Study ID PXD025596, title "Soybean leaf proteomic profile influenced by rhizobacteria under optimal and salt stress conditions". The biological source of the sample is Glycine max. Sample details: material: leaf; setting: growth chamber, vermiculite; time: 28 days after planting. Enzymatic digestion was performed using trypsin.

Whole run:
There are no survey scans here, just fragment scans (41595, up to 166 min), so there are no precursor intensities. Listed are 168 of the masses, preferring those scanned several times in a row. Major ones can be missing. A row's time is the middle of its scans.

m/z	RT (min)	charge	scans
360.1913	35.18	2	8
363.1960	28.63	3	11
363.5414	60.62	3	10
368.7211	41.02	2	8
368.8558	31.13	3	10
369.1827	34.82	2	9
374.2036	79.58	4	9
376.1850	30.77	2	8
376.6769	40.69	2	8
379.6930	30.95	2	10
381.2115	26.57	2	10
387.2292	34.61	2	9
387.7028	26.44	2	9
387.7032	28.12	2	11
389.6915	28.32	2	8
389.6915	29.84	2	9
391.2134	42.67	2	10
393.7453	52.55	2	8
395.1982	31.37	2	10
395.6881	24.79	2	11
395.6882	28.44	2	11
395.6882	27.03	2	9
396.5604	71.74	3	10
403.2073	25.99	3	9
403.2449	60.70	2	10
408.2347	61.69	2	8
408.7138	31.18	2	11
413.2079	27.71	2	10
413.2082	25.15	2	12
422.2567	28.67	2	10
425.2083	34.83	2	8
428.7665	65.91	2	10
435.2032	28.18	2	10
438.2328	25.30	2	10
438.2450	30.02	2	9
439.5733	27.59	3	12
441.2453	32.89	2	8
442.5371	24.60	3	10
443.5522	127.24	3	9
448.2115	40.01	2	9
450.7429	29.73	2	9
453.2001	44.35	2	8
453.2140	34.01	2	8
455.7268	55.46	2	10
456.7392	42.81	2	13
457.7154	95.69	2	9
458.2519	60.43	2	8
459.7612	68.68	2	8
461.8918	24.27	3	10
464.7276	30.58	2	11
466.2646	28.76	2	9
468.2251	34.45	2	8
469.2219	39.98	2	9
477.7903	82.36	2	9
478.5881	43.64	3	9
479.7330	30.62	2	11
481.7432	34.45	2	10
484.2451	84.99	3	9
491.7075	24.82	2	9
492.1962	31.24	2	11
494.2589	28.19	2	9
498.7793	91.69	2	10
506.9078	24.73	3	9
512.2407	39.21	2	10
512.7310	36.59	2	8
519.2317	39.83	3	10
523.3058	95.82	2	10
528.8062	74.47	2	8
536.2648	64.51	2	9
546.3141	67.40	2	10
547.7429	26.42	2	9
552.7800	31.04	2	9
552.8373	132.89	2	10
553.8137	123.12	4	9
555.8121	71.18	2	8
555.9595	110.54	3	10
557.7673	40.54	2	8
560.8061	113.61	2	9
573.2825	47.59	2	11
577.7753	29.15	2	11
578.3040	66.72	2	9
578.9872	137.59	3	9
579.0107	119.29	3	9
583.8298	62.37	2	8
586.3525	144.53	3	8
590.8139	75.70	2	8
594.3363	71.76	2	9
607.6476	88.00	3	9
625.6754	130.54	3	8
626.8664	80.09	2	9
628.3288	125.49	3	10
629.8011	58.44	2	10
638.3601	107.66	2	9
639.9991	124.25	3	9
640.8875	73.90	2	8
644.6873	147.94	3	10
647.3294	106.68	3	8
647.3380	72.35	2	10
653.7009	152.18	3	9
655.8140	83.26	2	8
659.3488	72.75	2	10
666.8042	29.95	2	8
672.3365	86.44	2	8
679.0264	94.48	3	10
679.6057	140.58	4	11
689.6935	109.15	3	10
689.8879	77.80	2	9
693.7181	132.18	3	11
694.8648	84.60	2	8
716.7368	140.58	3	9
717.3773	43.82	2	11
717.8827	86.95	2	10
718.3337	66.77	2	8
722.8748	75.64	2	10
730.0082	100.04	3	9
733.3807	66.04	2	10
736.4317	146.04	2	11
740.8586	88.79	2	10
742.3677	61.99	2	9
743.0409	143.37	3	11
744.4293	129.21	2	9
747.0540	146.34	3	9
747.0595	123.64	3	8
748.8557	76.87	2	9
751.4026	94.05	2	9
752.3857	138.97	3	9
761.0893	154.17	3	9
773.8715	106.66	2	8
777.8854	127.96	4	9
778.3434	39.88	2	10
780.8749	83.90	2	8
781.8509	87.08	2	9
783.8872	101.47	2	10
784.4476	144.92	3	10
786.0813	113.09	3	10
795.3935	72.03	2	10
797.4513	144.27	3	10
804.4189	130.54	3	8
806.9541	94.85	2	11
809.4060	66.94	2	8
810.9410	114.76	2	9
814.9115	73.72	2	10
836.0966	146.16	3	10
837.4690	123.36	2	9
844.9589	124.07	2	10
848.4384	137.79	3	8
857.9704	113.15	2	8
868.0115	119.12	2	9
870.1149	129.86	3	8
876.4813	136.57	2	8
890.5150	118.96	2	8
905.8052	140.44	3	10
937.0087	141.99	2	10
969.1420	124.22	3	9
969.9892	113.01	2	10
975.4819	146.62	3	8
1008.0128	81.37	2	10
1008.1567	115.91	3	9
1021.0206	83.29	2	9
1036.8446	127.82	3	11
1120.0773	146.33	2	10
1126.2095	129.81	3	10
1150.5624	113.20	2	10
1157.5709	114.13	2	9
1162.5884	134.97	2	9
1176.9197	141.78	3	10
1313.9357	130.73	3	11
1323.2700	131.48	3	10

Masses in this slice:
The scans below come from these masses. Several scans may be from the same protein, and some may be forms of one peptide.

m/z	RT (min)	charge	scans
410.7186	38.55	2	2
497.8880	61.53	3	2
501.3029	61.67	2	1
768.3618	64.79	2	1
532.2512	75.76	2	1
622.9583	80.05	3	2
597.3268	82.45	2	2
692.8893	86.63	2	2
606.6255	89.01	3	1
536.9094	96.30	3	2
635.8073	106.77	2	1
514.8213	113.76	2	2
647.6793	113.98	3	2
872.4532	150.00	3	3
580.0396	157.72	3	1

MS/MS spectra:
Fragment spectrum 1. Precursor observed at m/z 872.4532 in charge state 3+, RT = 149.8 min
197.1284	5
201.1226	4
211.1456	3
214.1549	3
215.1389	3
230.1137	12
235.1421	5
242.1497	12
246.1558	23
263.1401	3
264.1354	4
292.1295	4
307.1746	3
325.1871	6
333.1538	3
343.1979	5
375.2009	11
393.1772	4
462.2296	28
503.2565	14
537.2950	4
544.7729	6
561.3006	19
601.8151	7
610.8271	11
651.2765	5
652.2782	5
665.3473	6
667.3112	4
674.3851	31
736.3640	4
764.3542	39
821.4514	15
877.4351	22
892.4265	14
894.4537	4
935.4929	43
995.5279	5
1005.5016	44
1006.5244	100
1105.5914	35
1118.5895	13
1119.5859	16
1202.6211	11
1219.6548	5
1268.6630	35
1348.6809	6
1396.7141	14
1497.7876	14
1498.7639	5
Labelled peaks: y_2 +AR at 246.1558, y_3 +E at 375.2009, y_4 +S at 462.2296, y_5 +V at 561.3006, y_6 +L at 674.3851, y_7 +F at 821.4514, y_8 +N at 935.4929, y_9 +A at 1006.5244, y_10 +V at 1105.5914, y_11 +Y at 1268.6630, y_12 +Q at 1396.7141, y_13 +T at 1497.7876, b_2 +IP at 211.1456, b_7 at 764.3542, b_8 +I at 877.4351, b_9 +Q at 1005.5016, b_9^2 at 503.2565, b_10 +I at 1118.5895, b_11 +T at 1219.6548, b_11-NH3 at 1202.6211, b_11-NH3^2 at 601.8151, b_12-H2O^2 at 665.3473, a_7 at 736.3640, internal IT-H2O at 197.1284, internal IQ-CO at 214.1549, internal IT at 215.1389, internal TQ at 230.1137, internal YV-CO at 235.1421, internal IQ at 242.1497, internal YV at 263.1401, internal QY-CO at 264.1354, internal QY at 292.1295, internal QIT-H2O at 325.1871, internal ANF at 333.1538, internal QIT at 343.1979, internal TQY at 393.1772, internal PHTEDA at 651.2765, b_10 iso1 at 1119.5859
Interpretation: IPHTEDAIQITQYVANFLVSEAR
Conf.: 99%
Also possible: nothing close
From: folate gamma-glutamyl hydrolase (LOC100796947, I1M2Y6)

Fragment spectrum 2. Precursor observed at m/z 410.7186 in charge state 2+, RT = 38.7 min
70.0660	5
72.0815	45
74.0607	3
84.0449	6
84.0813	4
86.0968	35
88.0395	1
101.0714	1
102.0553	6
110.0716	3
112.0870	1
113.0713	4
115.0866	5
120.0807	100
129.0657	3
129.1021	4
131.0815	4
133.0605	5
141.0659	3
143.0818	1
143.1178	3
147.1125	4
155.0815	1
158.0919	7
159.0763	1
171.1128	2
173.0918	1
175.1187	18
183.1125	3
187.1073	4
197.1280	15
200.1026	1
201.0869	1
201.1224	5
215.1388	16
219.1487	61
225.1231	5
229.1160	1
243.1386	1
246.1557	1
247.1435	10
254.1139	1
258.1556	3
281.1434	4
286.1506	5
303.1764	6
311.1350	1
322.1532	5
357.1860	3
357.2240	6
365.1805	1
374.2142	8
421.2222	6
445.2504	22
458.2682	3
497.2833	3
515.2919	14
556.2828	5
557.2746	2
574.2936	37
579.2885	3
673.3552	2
Labelled peaks: y_1 +R at 175.1187, y_2 +A at 246.1557, y_3 +G at 303.1764, y_4 +A at 374.2142, y_5 +A at 445.2504, y_6 +E at 574.2936, y_7 +V at 673.3552, b_2 +FV at 247.1435, y_1-NH3 at 158.0919, y_3-NH3 at 286.1506, y_4-NH3 at 357.1860, y_6-H2O at 556.2828, b_6-H2O at 557.2746, a_2 at 219.1487, internal AG-CO at 101.0714, internal AA-CO at 115.0866, internal AG at 129.0657, internal AA at 143.0818, internal EA-CO at 173.0918, internal AAG at 200.1026, internal EA at 201.0869, internal VE-CO at 201.1224, internal VE at 229.1160, V immonium at 72.0815, E-H2O immonium at 84.0449, E immonium at 102.0553, R-NH3 immonium at 112.0870, F immonium at 120.0807
Interpretation: FVEAAGAR
Conf.: 99%
Also possible: nothing close
From: folate gamma-glutamyl hydrolase (LOC100796947, I1M2Y6)

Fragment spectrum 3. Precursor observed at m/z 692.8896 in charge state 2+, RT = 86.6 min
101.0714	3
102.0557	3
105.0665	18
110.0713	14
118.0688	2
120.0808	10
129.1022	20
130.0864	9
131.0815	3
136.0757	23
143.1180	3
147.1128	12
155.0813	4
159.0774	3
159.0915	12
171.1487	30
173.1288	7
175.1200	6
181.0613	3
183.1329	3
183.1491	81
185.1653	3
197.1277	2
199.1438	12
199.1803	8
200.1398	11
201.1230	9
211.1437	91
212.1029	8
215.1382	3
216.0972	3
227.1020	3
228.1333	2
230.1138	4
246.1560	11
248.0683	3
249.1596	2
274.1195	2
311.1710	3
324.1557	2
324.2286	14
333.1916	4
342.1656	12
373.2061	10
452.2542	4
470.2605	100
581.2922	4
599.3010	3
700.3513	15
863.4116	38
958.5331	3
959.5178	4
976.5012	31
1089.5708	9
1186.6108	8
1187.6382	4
Labelled peaks: y_1 +K at 147.1128, y_3 +PE at 373.2061, y_4 +P at 470.2605, y_5 +E at 599.3010, y_6 +T at 700.3513, y_7 +Y at 863.4116, y_8 +I at 976.5012, y_9 +L at 1089.5708, b_2 +VV at 199.1438, y_1-H2O at 129.1022, y_1-NH3 at 130.0864, y_4-H2O at 452.2542, y_5-H2O at 581.2922, y_6-NH3^2 at 342.1656, a_2 at 171.1487, internal PL-CO at 183.1491, internal VP at 197.1277, internal PL at 211.1437, internal EP at 227.1020, internal EPP at 324.1557, internal PLI at 324.2286, E immonium at 102.0557, Y immonium at 136.0757
Interpretation: VVPLIYTEPPEK
Conf.: 99%
Also possible: nothing close
From: folate gamma-glutamyl hydrolase (LOC100796947, I1M2Y6)

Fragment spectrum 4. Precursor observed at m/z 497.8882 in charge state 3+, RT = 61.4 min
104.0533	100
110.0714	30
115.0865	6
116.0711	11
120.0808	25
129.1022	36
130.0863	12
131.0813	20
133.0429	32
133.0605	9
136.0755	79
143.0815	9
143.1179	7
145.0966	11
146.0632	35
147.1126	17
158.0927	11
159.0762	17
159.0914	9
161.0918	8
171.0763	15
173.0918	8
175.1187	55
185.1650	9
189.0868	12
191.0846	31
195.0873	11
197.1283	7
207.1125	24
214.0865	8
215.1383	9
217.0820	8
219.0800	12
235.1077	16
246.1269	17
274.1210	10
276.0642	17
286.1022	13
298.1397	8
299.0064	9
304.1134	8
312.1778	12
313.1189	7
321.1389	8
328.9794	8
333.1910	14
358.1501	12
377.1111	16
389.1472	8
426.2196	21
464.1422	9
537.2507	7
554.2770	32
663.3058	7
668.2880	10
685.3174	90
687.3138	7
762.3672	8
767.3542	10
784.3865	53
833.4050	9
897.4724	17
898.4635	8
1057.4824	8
Labelled peaks: y_1 +R at 175.1187, y_2 +H at 312.1778, y_3 +N at 426.2196, y_4 +Q at 554.2770, y_5 +M at 685.3174, y_6 +V at 784.3865, y_7 +L at 897.4724, b_2 +MS at 219.0800, y_1-NH3 at 158.0927, y_4-NH3 at 537.2507, y_5-NH3 at 668.2880, y_6-NH3 at 767.3542, a_2 at 191.0846, internal ST-CO at 161.0918, internal ST-H2O at 171.0763, internal ST at 189.0868, internal TD at 217.0820, internal C[Carbamidomethyl]L-CO at 246.1269, internal C[Carbamidomethyl]L at 274.1210, internal DC[Carbamidomethyl] at 276.0642, internal STD-H2O at 286.1022, internal STD at 304.1134, internal TDC[Carbamidomethyl] at 377.1111, internal DC[Carbamidomethyl]L at 389.1472, internal STDC[Carbamidomethyl] at 464.1422, M immonium at 104.0533, H immonium at 110.0714, C(cam) immonium at 133.0429
Interpretation: MSTDC[Carbamidomethyl]LVMQNHR
Conf.: 99%
Also possible: nothing close
From: folate gamma-glutamyl hydrolase (LOC100796947, I1M2Y6)

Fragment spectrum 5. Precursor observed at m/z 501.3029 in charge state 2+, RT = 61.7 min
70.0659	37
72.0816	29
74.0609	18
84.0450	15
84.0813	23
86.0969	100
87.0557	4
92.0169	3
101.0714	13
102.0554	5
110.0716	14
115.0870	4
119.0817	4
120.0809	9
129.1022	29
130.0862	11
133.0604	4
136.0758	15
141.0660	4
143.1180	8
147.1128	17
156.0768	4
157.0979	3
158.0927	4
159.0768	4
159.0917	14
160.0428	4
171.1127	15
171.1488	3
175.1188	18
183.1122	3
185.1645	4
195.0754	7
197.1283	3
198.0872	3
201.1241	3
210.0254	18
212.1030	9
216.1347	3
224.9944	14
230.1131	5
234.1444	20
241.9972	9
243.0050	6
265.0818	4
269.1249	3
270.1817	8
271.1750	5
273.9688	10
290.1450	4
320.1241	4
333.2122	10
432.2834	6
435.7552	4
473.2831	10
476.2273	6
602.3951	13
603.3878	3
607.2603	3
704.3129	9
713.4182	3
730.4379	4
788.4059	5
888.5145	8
Labelled peaks: y_1 +K at 147.1128, y_2 +S at 234.1444, y_3 +V at 333.2122, y_4 +V at 432.2834, y_6 +GL at 602.3951, y_7 +Q at 730.4379, y_9 +GT at 888.5145, b_2 +LG at 171.1127, y_1-H2O at 129.1022, y_1-NH3 at 130.0862, y_2-H2O at 216.1347, y_7-NH3 at 713.4182, y_9-H2O^2 at 435.7552, a_2 at 143.1180, internal GLV at 270.1817, V immonium at 72.0816, T immonium at 74.0609, Q-NH3 immonium at 84.0450, K-NH3 immonium at 84.0813, L/I immonium at 86.0969, Q immonium at 101.0714
Interpretation: LGTQGLVVSK
Conf.: 99%
Also possible: nothing close
From: NADP-dependent oxidoreductase domain-containing protein (LOC100799703, K7KGX2)

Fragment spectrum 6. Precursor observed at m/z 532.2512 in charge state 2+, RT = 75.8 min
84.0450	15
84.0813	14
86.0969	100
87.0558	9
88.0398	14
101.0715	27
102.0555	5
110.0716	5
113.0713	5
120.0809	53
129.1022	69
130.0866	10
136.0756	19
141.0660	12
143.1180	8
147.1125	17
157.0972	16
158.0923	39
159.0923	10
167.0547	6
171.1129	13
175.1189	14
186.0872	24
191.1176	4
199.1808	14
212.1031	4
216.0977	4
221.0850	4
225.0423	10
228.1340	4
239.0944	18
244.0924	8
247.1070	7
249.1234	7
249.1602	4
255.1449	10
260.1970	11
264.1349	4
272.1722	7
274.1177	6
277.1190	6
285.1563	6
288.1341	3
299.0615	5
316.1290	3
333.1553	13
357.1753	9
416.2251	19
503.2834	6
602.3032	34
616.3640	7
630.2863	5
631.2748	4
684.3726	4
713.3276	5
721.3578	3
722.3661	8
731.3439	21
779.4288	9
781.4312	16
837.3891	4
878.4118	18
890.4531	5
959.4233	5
Labelled peaks: y_1 +R at 175.1189, y_2 +P at 272.1722, y_4 +GS at 416.2251, y_5 +W at 602.3032, y_6 +E at 731.3439, y_7 +F at 878.4118, b_2 +NA at 186.0872, b_3 +F at 333.1553, y_2-NH3 at 255.1449, y_6-H2O^2 at 357.1753, b_3-NH3 at 316.1290, a_1 at 87.0558, a_2 at 158.0923, E-H2O immonium at 84.0450, E immonium at 102.0555, F immonium at 120.0809, W immonium at 159.0923
Interpretation: NAFEWGSPR
Conf.: 99%
Also possible: nothing close
From: folate gamma-glutamyl hydrolase (LOC100796947, I1M2Y6)
Likely co-fragmented peptide: GVQYLNEIK [z=2] - y_1 at 147.1125, b_2 at 157.0972, y_2 at 260.1970, b_3 at 285.1563, y_4 at 503.2834, y_5 at 616.3640, y_6 at 779.4288

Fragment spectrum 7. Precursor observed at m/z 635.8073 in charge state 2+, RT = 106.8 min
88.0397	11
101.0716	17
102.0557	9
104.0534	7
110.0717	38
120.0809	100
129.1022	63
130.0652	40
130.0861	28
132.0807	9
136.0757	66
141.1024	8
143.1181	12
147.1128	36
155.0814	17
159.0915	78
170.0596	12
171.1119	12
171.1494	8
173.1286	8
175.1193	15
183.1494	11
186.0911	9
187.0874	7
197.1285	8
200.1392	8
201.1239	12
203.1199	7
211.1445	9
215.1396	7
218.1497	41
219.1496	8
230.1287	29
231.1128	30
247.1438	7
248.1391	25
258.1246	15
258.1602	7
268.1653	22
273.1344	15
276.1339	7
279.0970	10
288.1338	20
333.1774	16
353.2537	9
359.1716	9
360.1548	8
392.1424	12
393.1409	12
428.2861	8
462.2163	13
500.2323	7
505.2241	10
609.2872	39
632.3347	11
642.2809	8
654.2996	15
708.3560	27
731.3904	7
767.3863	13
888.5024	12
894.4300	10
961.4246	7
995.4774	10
Labelled peaks: y_1 +K at 147.1128, y_2 +A at 218.1497, y_3 +D at 333.1774, y_4 +E at 462.2163, y_5 +F at 609.2872, y_6 +V at 708.3560, y_7 +W at 894.4300, y_8 +T at 995.4774, b_2 +QF at 276.1339, y_1-H2O at 129.1022, y_1-NH3 at 130.0861, y_2-H2O at 200.1392, y_2-NH3 at 201.1239, b_2-H2O at 258.1246, b_3-H2O at 359.1716, b_3-NH3 at 360.1548, a_1 at 101.0716, a_2 at 248.1391, internal VF-CO at 219.1496, internal VF at 247.1438, internal TW at 288.1338, internal FED at 392.1424, D immonium at 88.0397, E immonium at 102.0557, F immonium at 120.0809, W immonium at 159.0915
Interpretation: QFTWVFEDAK
Conf.: 99%
Also possible: nothing close
From: Glucose-1-phosphate adenylyltransferase (LOC100814910, I1K764)

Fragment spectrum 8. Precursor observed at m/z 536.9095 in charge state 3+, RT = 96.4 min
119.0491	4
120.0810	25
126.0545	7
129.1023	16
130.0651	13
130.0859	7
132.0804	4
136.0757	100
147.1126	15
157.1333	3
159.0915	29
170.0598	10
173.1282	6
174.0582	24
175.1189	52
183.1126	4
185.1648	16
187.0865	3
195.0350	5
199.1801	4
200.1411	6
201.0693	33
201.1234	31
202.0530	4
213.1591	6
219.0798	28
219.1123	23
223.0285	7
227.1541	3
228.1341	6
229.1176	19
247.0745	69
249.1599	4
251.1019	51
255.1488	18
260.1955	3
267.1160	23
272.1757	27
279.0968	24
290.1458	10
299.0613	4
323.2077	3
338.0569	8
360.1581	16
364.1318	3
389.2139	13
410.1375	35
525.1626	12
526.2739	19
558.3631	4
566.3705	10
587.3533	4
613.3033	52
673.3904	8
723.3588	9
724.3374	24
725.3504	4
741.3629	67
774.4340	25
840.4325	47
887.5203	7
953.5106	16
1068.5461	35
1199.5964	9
Labelled peaks: y_1 +R at 175.1189, y_2 +D at 290.1458, y_3 +V at 389.2139, y_4 +H at 526.2739, y_5 +S at 613.3033, y_6 +Q at 741.3629, y_7 +V at 840.4325, y_8 +L at 953.5106, y_9 +D at 1068.5461, b_2 +MD at 247.0745, b_3 +Y at 410.1375, y_6-H2O at 723.3588, y_6-NH3 at 724.3374, a_2 at 219.0798, internal LV-CO at 185.1648, internal VQ-CO at 200.1411, internal DL-CO at 201.1234, internal LV at 213.1591, internal VQ at 228.1341, internal DL at 229.1176, internal DY-CO at 251.1019, internal DY at 279.0968, internal MDL at 360.1581, internal DYMD at 525.1626, Y immonium at 136.0757
Interpretation: MDYMDLVQSHVDR
Conf.: 99%
Also possible: nothing close
From: Glucose-1-phosphate adenylyltransferase (LOC100814910, I1K764)

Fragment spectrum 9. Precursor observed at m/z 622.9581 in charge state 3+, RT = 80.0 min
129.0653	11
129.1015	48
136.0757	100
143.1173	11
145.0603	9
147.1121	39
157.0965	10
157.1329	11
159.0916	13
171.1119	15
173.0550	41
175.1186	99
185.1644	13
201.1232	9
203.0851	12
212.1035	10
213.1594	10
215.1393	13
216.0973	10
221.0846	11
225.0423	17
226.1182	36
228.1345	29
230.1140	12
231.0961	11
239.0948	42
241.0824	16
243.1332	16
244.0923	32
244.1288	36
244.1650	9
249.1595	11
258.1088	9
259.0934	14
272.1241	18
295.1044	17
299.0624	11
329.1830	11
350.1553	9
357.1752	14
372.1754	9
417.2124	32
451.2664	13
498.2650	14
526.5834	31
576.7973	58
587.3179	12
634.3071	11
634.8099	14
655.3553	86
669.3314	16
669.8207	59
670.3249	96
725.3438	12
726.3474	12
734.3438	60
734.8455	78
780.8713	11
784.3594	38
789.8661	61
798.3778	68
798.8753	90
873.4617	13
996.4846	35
Labelled peaks: y_1 +R at 175.1186, y_3 +YI at 451.2664, y_5 +GF at 655.3553, y_8 +PED at 996.4846, y_9^2 +R at 576.7973, y_10^2 +D at 634.3071, y_11^2 +A at 669.8207, y_12^2 +E at 734.3438, y_13^2 +Q at 798.3778, b_2 +DG at 173.0550, b_3 +V at 272.1241, y_12-H2O^2 at 725.3438, y_13-NH3^2 at 789.8661, a_2 at 145.0603, a_3 at 244.1288, internal GV-CO at 129.1015, internal GV at 157.0965, internal VQ at 228.1345, internal QE-CO at 230.1140, internal QE at 258.1088, internal VQE at 357.1752, Y immonium at 136.0757, y_10^2 iso1 at 634.8099, y_11^2 iso1 at 670.3249, y_12^2 iso1 at 734.8455, y_13^2 iso1 at 798.8753
Interpretation: DGVQEADRPEDGFYIR
Conf.: 99%
Also possible: nothing close
From: Glucose-1-phosphate adenylyltransferase (LOC100814910, I1K764)
Likely co-fragmented peptide: MAFLDGNPPER [z=2] - b_2 at 203.0851, b_3 at 350.1553, y_4 at 498.2650, y_6 at 669.3314, y_7 at 784.3594

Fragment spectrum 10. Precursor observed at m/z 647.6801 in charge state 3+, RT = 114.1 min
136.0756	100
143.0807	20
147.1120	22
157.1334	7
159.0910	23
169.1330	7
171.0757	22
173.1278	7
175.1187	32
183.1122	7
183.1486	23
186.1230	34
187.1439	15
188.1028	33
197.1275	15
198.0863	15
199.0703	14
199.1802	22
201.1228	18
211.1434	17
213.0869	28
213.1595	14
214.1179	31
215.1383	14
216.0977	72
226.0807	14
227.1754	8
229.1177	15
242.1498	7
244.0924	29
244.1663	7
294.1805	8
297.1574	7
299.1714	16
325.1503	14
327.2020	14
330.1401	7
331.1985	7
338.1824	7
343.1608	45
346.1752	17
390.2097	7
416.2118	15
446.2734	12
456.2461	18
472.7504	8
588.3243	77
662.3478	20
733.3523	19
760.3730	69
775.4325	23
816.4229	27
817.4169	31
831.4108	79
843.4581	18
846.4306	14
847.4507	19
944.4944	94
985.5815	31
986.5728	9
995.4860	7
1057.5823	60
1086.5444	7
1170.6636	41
Labelled peaks: y_1 +R at 175.1187, y_2 +Y at 338.1824, y_4 +HL at 588.3243, y_6 +GD at 760.3730, y_7 +A at 831.4108, y_7^2 at 416.2118, y_8 +L at 944.4944, y_8^2 at 472.7504, y_9 +I at 1057.5823, y_10 +L at 1170.6636, b_2 +NT at 216.0977, b_3 +N at 330.1401, b_2-H2O at 198.0863, b_2-NH3 at 199.0703, a_2 at 188.1028, internal NV-CO at 186.1230, internal LI-CO at 199.1802, internal VE-CO at 201.1228, internal VL at 213.1595, internal NV at 214.1179, internal EN-H2O at 226.0807, internal LI at 227.1754, internal VE at 229.1177, internal LAG at 242.1498, internal EN at 244.0924, internal NVE-H2O at 325.1503, internal NVL at 327.2020, internal NVE at 343.1608, internal ENVL at 456.2461, Y immonium at 136.0756
Interpretation: NTNVENVLILAGDHLYR
Conf.: 99%
Also possible: nothing close
From: Glucose-1-phosphate adenylyltransferase (LOC100814910, I1K764)

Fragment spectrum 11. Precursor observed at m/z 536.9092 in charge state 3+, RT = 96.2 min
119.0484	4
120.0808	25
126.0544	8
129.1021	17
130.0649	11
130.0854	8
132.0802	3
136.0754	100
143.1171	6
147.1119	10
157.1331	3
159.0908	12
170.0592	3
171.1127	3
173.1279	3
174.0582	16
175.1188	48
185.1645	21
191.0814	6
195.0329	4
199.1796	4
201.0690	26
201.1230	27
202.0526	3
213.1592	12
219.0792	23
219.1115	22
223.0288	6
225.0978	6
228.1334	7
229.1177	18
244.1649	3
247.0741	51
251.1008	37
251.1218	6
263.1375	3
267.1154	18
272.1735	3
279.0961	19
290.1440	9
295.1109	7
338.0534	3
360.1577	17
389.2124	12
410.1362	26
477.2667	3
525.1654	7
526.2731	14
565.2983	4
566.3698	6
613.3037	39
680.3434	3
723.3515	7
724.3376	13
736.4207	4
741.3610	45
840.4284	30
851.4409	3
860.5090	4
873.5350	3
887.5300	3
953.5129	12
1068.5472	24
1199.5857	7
Same precursor as scan 8 and at about the same time. Recurring here: that scan's y_2, y_3, y_4, y_5, y_6, y_7, y_8 and y_9.
Labelled peaks: y_1 +R at 175.1188, y_2 +D at 290.1440, y_3 +V at 389.2124, y_4 +H at 526.2731, y_5 +S at 613.3037, y_6 +Q at 741.3610, y_7 +V at 840.4284, y_8 +L at 953.5129, y_8^2 at 477.2667, y_9 +D at 1068.5472, y_10 +M at 1199.5857, b_2 +MD at 247.0741, b_3 +Y at 410.1362, y_6-H2O at 723.3515, y_6-NH3 at 724.3376, a_2 at 219.0792, internal LV-CO at 185.1645, internal DL-CO at 201.1230, internal LV at 213.1592, internal SH at 225.0978, internal VQ at 228.1334, internal DL at 229.1177, internal DY-CO at 251.1008, internal YM-CO at 267.1154, internal DY at 279.0961, internal YM at 295.1109, internal MDL at 360.1577, internal DYMD at 525.1654, Y immonium at 136.0754
Interpretation: MDYMDLVQSHVDR
Conf.: 99%
Also possible: nothing close
From: Glucose-1-phosphate adenylyltransferase (LOC100814910, I1K764)

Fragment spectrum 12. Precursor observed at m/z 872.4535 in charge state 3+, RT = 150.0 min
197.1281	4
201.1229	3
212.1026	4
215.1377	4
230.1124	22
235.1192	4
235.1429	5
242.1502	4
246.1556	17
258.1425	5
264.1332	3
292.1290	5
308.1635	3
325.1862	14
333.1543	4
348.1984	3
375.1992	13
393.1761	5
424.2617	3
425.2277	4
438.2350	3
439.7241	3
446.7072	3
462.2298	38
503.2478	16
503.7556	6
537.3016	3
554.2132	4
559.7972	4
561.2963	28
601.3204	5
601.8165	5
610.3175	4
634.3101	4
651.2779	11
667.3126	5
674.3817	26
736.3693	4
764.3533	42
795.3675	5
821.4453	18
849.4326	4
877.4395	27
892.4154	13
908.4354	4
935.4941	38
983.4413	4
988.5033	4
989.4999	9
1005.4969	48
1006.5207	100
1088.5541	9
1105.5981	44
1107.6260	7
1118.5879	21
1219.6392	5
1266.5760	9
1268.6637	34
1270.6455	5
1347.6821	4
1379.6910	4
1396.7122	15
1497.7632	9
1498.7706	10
Same precursor as scan 1 and at about the same time. Shared peaks include scan 1's y_6, y_7, y_8, y_9, y_10, y_11, y_12 and y_13.
Labelled peaks: y_2 +AR at 246.1556, y_3 +E at 375.1992, y_4 +S at 462.2298, y_5 +V at 561.2963, y_6 +L at 674.3817, y_7 +F at 821.4453, y_8 +N at 935.4941, y_9 +A at 1006.5207, y_10 +V at 1105.5981, y_11 +Y at 1268.6637, y_12 +Q at 1396.7122, y_13 +T at 1497.7632, b_3 +IPH at 348.1984, b_7 at 764.3533, b_8 +I at 877.4395, b_9 +Q at 1005.4969, b_9^2 at 503.2478, b_10 +I at 1118.5879, b_10^2 at 559.7972, b_11 +T at 1219.6392, b_11^2 at 610.3175, b_12 +Q at 1347.6821, y_9-H2O at 988.5033, y_9-NH3 at 989.4999, y_10-NH3 at 1088.5541, y_12-NH3 at 1379.6910, b_11-H2O^2 at 601.3204, internal IT-H2O at 197.1281, internal TQ-H2O at 212.1026, internal IT at 215.1377, internal TQ at 230.1124, internal PH at 235.1192, internal IQ at 242.1502, internal QY-CO at 264.1332, internal QY at 292.1290, internal ANF at 333.1543, internal TQY at 393.1761, b_11-H2O^2 iso1 at 601.8165, y_13 iso1 at 1498.7706
Interpretation: IPHTEDAIQITQYVANFLVSEAR
Conf.: 99%
Also possible: nothing close
From: folate gamma-glutamyl hydrolase (LOC100796947, I1M2Y6)

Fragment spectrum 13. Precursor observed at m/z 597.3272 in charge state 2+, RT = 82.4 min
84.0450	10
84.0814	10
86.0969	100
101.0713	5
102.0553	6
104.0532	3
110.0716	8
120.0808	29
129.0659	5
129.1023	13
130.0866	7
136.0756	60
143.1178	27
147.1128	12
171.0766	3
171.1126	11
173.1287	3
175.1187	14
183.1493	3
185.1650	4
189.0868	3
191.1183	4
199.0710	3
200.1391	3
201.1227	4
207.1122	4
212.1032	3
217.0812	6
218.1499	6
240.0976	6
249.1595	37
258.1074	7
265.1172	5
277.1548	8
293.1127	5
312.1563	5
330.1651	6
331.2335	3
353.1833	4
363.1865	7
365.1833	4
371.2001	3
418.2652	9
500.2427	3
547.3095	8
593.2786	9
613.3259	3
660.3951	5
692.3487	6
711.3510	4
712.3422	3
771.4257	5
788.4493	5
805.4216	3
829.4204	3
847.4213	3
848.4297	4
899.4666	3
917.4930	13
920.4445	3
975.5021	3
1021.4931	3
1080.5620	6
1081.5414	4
Labelled peaks: y_1 +K at 147.1128, y_2 +A at 218.1499, y_3 +L at 331.2335, y_4 +S at 418.2652, y_5 +E at 547.3095, y_6 +I at 660.3951, y_7 +Q at 788.4493, y_8 +E at 917.4930, y_9 +Y at 1080.5620, b_2 +IY at 277.1548, y_1-H2O at 129.1023, y_1-NH3 at 130.0866, y_2-H2O at 200.1391, y_2-NH3 at 201.1227, y_7-NH3 at 771.4257, a_2 at 249.1595, internal ES-CO at 189.0868, internal ES-H2O at 199.0710, internal ES at 217.0812, internal EQ-H2O at 240.0976, internal EQ at 258.1074, internal YE-CO at 265.1172, internal YE at 293.1127, internal IES-H2O at 312.1563, internal IES at 330.1651, E-H2O immonium at 84.0450, K-NH3 immonium at 84.0814, L/I immonium at 86.0969, Q immonium at 101.0713, E immonium at 102.0553, Y immonium at 136.0756
Interpretation: IYEQIESLAK
Conf.: 99%
Also possible: nothing close
From: NADP-dependent oxidoreductase domain-containing protein (LOC100799703, K7KGX2)

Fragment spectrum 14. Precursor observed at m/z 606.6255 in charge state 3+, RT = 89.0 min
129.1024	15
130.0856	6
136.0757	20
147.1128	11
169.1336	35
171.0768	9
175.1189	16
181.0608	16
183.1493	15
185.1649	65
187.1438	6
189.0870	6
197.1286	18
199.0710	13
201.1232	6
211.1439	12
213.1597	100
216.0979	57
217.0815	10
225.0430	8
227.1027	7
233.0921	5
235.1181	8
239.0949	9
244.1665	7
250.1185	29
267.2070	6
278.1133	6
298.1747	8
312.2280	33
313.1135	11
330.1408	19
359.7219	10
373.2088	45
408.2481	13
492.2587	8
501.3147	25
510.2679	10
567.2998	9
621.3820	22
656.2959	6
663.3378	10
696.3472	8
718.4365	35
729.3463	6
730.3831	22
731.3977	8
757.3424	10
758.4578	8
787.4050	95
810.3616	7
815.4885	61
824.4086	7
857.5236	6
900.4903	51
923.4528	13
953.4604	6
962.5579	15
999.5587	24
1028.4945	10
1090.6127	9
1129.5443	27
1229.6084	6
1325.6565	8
Labelled peaks: y_1 +K at 147.1128, y_3 +PE at 373.2088, y_4 +H at 510.2679, y_5 +W at 696.3472, y_6 +Q at 824.4086, y_8 +GF at 1028.4945, y_9 +T at 1129.5443, y_11 +PV at 1325.6565, y_11^2 at 663.3378, b_2 +SQ at 216.0979, b_3 +N at 330.1408, y_1-H2O at 129.1024, y_1-NH3 at 130.0856, y_4-H2O at 492.2587, y_7-H2O at 953.4604, b_2-NH3 at 199.0710, b_3-NH3 at 313.1135, internal PVT at 298.1747, Y immonium at 136.0757
Interpretation: SQNYPVTGFQWHPEK
Conf.: 99%
Also possible: nothing close
From: folate gamma-glutamyl hydrolase (LOC100796947, I1M2Y6)

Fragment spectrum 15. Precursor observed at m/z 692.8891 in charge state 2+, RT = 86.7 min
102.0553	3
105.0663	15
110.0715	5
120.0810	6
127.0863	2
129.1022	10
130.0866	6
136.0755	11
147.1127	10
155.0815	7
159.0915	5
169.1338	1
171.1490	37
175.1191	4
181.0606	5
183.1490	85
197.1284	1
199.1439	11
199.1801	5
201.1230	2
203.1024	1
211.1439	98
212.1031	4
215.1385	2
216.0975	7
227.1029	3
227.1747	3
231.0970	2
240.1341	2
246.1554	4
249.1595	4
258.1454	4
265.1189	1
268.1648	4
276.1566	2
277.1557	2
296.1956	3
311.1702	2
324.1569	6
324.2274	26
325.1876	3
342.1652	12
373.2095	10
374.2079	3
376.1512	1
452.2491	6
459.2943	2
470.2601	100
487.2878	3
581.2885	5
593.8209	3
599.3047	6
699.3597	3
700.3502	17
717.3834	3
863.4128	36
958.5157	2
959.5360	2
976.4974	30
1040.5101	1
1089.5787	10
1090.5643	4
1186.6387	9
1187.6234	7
The same precursor as scan 3 and at about the same time. Recurring here: scan 3's y_1, y_3, y_4, y_5, y_6, y_7, y_8 and y_9.
Labelled peaks: y_1 +K at 147.1127, y_2 +E at 276.1566, y_3 +P at 373.2095, y_4 +P at 470.2601, y_5 +E at 599.3047, y_6 +T at 700.3502, y_7 +Y at 863.4128, y_8 +I at 976.4974, y_9 +L at 1089.5787, y_10 +P at 1186.6387, y_10^2 at 593.8209, b_2 +VV at 199.1439, b_3 +P at 296.1956, y_1-H2O at 129.1022, y_1-NH3 at 130.0866, y_2-H2O at 258.1454, y_4-H2O at 452.2491, y_5-H2O at 581.2885, y_6-NH3^2 at 342.1652, a_2 at 171.1490, internal VP-CO at 169.1338, internal PL-CO at 183.1490, internal VP at 197.1284, internal LI-CO at 199.1801, internal TE-CO at 203.1024, internal PL at 211.1439, internal EP at 227.1029, internal LI at 227.1747, internal TE at 231.0970, internal IY-CO at 249.1595, internal YT at 265.1189, internal IY at 277.1557, internal EPP at 324.1569, internal PLI at 324.2274, internal PLIY at 487.2878, internal PLIYTE at 717.3834, E immonium at 102.0553, Y immonium at 136.0755
Interpretation: VVPLIYTEPPEK
Conf.: 99%
Also possible: nothing close
From: folate gamma-glutamyl hydrolase (LOC100796947, I1M2Y6)

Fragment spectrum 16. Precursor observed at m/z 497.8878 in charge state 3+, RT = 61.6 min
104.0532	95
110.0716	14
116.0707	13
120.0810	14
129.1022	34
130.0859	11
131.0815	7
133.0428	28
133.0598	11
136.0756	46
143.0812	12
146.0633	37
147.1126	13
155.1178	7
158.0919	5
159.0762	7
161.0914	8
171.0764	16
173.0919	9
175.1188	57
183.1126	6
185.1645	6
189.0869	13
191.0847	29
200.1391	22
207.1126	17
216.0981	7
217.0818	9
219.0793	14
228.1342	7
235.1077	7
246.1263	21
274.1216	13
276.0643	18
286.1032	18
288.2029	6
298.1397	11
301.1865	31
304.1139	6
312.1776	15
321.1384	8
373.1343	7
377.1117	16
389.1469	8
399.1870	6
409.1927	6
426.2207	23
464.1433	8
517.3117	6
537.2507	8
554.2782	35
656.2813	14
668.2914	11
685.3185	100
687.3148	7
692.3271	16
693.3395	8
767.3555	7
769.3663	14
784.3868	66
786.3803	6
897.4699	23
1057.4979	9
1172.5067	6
Same precursor as scan 4 and at about the same time. Shared peaks include that scan's b_2, y_1, y_2, y_3, y_4, y_5, y_6 and y_7.
Labelled peaks: y_1 +R at 175.1188, y_2 +H at 312.1776, y_3 +N at 426.2207, y_4 +Q at 554.2782, y_5 +M at 685.3185, y_6 +V at 784.3868, y_7 +L at 897.4699, y_8 +C[Carbamidomethyl] at 1057.4979, b_2 +MS at 219.0793, y_1-NH3 at 158.0919, y_3-NH3 at 409.1927, y_4-NH3 at 537.2507, y_5-NH3 at 668.2914, y_6-NH3 at 767.3555, a_2 at 191.0847, internal ST-CO at 161.0914, internal ST-H2O at 171.0764, internal ST at 189.0869, internal TD at 217.0818, internal C[Carbamidomethyl]L-CO at 246.1263, internal C[Carbamidomethyl]L at 274.1216, internal DC[Carbamidomethyl] at 276.0643, internal STD-H2O at 286.1032, internal STD at 304.1139, internal TDC[Carbamidomethyl] at 377.1117, internal DC[Carbamidomethyl]L at 389.1469, internal STDC[Carbamidomethyl] at 464.1433, M immonium at 104.0532, H immonium at 110.0716, C(cam) immonium at 133.0428
Interpretation: MSTDC[Carbamidomethyl]LVMQNHR
Conf.: 99%
Also possible: nothing close
From: folate gamma-glutamyl hydrolase (LOC100796947, I1M2Y6)

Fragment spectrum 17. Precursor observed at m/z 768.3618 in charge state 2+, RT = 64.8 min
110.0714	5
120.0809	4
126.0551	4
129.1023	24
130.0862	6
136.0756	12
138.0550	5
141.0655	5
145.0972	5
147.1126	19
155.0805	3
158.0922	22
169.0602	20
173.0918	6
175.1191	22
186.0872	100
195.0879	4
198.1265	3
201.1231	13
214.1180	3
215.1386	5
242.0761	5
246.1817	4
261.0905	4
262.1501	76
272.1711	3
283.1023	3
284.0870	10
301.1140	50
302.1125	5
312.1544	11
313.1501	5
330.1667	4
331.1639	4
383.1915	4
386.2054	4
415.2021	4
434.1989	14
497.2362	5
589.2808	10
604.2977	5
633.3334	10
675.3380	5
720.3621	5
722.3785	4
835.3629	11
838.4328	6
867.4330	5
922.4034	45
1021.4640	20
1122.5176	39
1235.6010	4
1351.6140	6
Labelled peaks: y_1 +R at 175.1191, y_2 +S at 262.1501, y_4 +GD at 434.1989, y_6 +AV at 604.2977, y_7 +A at 675.3380, y_8 +C[Carbamidomethyl] at 835.3629, y_9 +S at 922.4034, y_10 +V at 1021.4640, y_11 +T at 1122.5176, y_12 +I at 1235.6010, b_2 +NA at 186.0872, b_3 +D at 301.1140, b_2-NH3 at 169.0602, b_3-H2O at 283.1023, b_3-NH3 at 284.0870, b_5-H2O at 497.2362, a_2 at 158.0922, internal TV at 201.1231, internal IT at 215.1386, internal DIT-H2O at 312.1544, internal DIT at 330.1667
Interpretation: NADITVSC[Carbamidomethyl]AAVGDSR
Conf.: 99%
Also possible: nothing close
From: Glucose-1-phosphate adenylyltransferase (LOC100814910, I1K764)

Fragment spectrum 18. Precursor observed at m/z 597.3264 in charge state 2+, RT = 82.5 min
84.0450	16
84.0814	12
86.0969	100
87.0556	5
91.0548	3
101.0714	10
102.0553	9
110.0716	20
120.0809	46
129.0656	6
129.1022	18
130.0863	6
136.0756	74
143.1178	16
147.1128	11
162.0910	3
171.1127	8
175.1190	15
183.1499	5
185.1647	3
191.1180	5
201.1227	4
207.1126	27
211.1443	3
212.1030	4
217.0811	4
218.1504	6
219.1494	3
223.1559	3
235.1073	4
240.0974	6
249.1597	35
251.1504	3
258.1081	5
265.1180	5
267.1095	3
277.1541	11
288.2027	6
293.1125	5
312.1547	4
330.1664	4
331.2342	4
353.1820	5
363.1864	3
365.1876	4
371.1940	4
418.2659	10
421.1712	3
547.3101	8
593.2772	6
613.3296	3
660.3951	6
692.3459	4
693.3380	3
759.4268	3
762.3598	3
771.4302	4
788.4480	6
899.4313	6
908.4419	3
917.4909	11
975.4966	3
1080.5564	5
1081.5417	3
The same precursor as scan 13 and at about the same time. The peaks in common include that scan's y_2, y_3, y_4, y_5, y_6, y_7, y_8 and y_9.
Labelled peaks: y_1 +K at 147.1128, y_2 +A at 218.1504, y_3 +L at 331.2342, y_4 +S at 418.2659, y_5 +E at 547.3101, y_6 +I at 660.3951, y_7 +Q at 788.4480, y_8 +E at 917.4909, y_9 +Y at 1080.5564, b_2 +IY at 277.1541, y_1-H2O at 129.1022, y_1-NH3 at 130.0863, y_2-NH3 at 201.1227, y_7-NH3 at 771.4302, a_2 at 249.1597, internal ES at 217.0811, internal EQ-H2O at 240.0974, internal EQ at 258.1081, internal YE-CO at 265.1180, internal YE at 293.1125, internal IES-H2O at 312.1547, internal IES at 330.1664, internal EQI-H2O at 353.1820, internal EQI at 371.1940, internal YEQ at 421.1712, E-H2O immonium at 84.0450, K-NH3 immonium at 84.0814, L/I immonium at 86.0969, Q immonium at 101.0714, E immonium at 102.0553, Y immonium at 136.0756
Interpretation: IYEQIESLAK
Conf.: 99%
Also possible: nothing close
From: NADP-dependent oxidoreductase domain-containing protein (LOC100799703, K7KGX2)

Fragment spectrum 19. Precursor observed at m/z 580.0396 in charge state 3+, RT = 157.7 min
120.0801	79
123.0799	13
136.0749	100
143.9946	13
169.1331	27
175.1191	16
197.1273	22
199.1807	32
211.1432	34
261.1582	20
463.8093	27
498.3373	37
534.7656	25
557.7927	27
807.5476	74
Labelled peaks: y_1 +R at 175.1191, y_4 +PLI at 498.3373, y_7 +PVL at 807.5476, b_2 +FL at 261.1582, internal PV-CO at 169.1331, internal PV at 197.1273, internal LP at 211.1432, F immonium at 120.0801, Y immonium at 136.0749
Interpretation: FLLPLIYAPVLPLIR
Conf.: 90%
Also possible: nothing close
From: Uncharacterized protein (GLYMA_05G010400, A0A0R0JWW4)

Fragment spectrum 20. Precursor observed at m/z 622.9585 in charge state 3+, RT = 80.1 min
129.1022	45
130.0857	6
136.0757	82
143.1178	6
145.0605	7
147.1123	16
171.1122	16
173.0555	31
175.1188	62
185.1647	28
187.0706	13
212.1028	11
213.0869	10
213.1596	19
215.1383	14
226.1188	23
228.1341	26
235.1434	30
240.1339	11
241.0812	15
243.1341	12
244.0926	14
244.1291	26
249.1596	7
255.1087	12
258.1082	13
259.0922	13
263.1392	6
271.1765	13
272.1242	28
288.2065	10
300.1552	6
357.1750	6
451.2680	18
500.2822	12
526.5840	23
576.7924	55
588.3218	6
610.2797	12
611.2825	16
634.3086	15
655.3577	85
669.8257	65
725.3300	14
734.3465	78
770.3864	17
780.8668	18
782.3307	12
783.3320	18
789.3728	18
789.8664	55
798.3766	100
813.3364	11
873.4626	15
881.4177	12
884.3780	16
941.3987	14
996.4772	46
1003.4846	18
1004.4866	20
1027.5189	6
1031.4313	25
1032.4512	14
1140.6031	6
Same precursor as scan 9 and at about the same time. Shared peaks include scan 9's y_3, y_5, y_8, y_9^2, y_10^2, y_11^2, y_12^2 and y_13^2.
Labelled peaks: y_1 +R at 175.1188, y_2 +I at 288.2065, y_3 +Y at 451.2680, y_5 +GF at 655.3577, y_6 +D at 770.3864, y_8 +PE at 996.4772, y_9^2 +R at 576.7924, y_10^2 +D at 634.3086, y_11^2 +A at 669.8257, y_12^2 +E at 734.3465, y_13^2 +Q at 798.3766, b_2 +DG at 173.0555, b_3 +V at 272.1242, y_2-NH3 at 271.1765, y_7-H2O at 881.4177, y_13-H2O^2 at 789.3728, y_13-NH3^2 at 789.8664, a_2 at 145.0605, a_3 at 244.1291, internal AD at 187.0706, internal VQ at 228.1341, internal QE at 258.1082, internal VQE at 357.1750, Y immonium at 136.0757
Interpretation: DGVQEADRPEDGFYIR
Conf.: 99%
Also possible: nothing close
From: Glucose-1-phosphate adenylyltransferase (LOC100814910, I1K764)

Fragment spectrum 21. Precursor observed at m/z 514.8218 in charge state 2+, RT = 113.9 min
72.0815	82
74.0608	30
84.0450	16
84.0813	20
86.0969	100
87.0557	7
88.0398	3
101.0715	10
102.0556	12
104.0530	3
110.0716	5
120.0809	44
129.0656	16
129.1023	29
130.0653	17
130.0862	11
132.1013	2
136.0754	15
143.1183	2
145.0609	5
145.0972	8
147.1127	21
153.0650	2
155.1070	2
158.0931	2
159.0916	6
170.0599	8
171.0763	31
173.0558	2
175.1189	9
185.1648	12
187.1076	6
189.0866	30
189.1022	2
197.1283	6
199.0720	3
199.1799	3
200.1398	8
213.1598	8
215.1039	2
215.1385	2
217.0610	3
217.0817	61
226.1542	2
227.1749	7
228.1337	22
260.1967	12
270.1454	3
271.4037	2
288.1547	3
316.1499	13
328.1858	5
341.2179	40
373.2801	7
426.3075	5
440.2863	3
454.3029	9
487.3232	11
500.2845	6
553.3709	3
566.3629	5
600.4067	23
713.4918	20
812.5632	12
Labelled peaks: y_1 +K at 147.1127, y_2 +L at 260.1967, y_3 +L at 373.2801, y_4 +N at 487.3232, y_5 +L at 600.4067, y_6 +L at 713.4918, y_7 +V at 812.5632, b_2 +TD at 217.0817, b_3 +V at 316.1499, y_1-H2O at 129.1023, y_1-NH3 at 130.0862, b_2-H2O at 199.0720, a_1 at 74.0608, a_2 at 189.0866, a_3 at 288.1547, internal VL-CO at 185.1648, internal DV-CO at 187.1076, internal LL-CO at 199.1799, internal LN-CO at 200.1398, internal VL at 213.1598, internal DV at 215.1039, internal LL at 227.1749, internal LN at 228.1337, internal DVL at 328.1858, internal LLN at 341.2179, internal VLLN at 440.2863, internal LLNL at 454.3029, V immonium at 72.0815, K-NH3 immonium at 84.0813, L/I immonium at 86.0969, N immonium at 87.0557, D immonium at 88.0398
Interpretation: TDVLLNLLK
Conf.: 99%
Also possible: nothing close
From: Glucose-1-phosphate adenylyltransferase (LOC100814910, I1K764)

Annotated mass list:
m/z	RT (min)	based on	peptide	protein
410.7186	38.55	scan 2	FVEAAGAR	folate gamma-glutamyl hydrolase (I1M2Y6)
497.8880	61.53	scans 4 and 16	MSTDC[Carbamidomethyl]LVMQNHR	folate gamma-glutamyl hydrolase (I1M2Y6)
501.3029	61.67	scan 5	LGTQGLVVSK	NADP-dependent oxidoreductase domain-containing protein (K7KGX2)
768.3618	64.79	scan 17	NADITVSC[Carbamidomethyl]AAVGDSR	Glucose-1-phosphate adenylyltransferase (I1K764)
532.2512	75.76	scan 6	NAFEWGSPR	folate gamma-glutamyl hydrolase (I1M2Y6)
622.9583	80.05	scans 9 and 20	DGVQEADRPEDGFYIR	Glucose-1-phosphate adenylyltransferase (I1K764)
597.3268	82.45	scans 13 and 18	IYEQIESLAK	NADP-dependent oxidoreductase domain-containing protein (K7KGX2)
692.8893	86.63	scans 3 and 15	VVPLIYTEPPEK	folate gamma-glutamyl hydrolase (I1M2Y6)
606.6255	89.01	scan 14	SQNYPVTGFQWHPEK	folate gamma-glutamyl hydrolase (I1M2Y6)
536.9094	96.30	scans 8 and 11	MDYMDLVQSHVDR	Glucose-1-phosphate adenylyltransferase (I1K764)
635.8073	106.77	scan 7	QFTWVFEDAK	Glucose-1-phosphate adenylyltransferase (I1K764)
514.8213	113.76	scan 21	TDVLLNLLK	Glucose-1-phosphate adenylyltransferase (I1K764)
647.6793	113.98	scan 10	NTNVENVLILAGDHLYR	Glucose-1-phosphate adenylyltransferase (I1K764)
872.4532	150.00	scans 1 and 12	IPHTEDAIQITQYVANFLVSEAR	folate gamma-glutamyl hydrolase (I1M2Y6)
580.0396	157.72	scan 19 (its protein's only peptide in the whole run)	FLLPLIYAPVLPLIR	Uncharacterized protein (A0A0R0JWW4) (rests on one peptide)

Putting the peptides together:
- Scans 1, 2, 3, 4, 6, 12, 14, 15 and 16: 6 peptides of folate gamma-glutamyl hydrolase (LOC100796947, I1M2Y6). These scans cover residues 85-104, 207-218 and 256-302 of its 342 residues.
- Scans 5, 13 and 18: 2 peptides of NADP-dependent oxidoreductase domain-containing protein (LOC100799703, K7KGX2). These scans cover residues 75-84 and 314-323 of its 412 residues.
- Scans 7, 8, 9, 10, 11, 17, 20 and 21: 6 peptides of Glucose-1-phosphate adenylyltransferase (LOC100814910, I1K764). These scans cover residues 193-247, 307-315 and 486-501 of its 519 residues.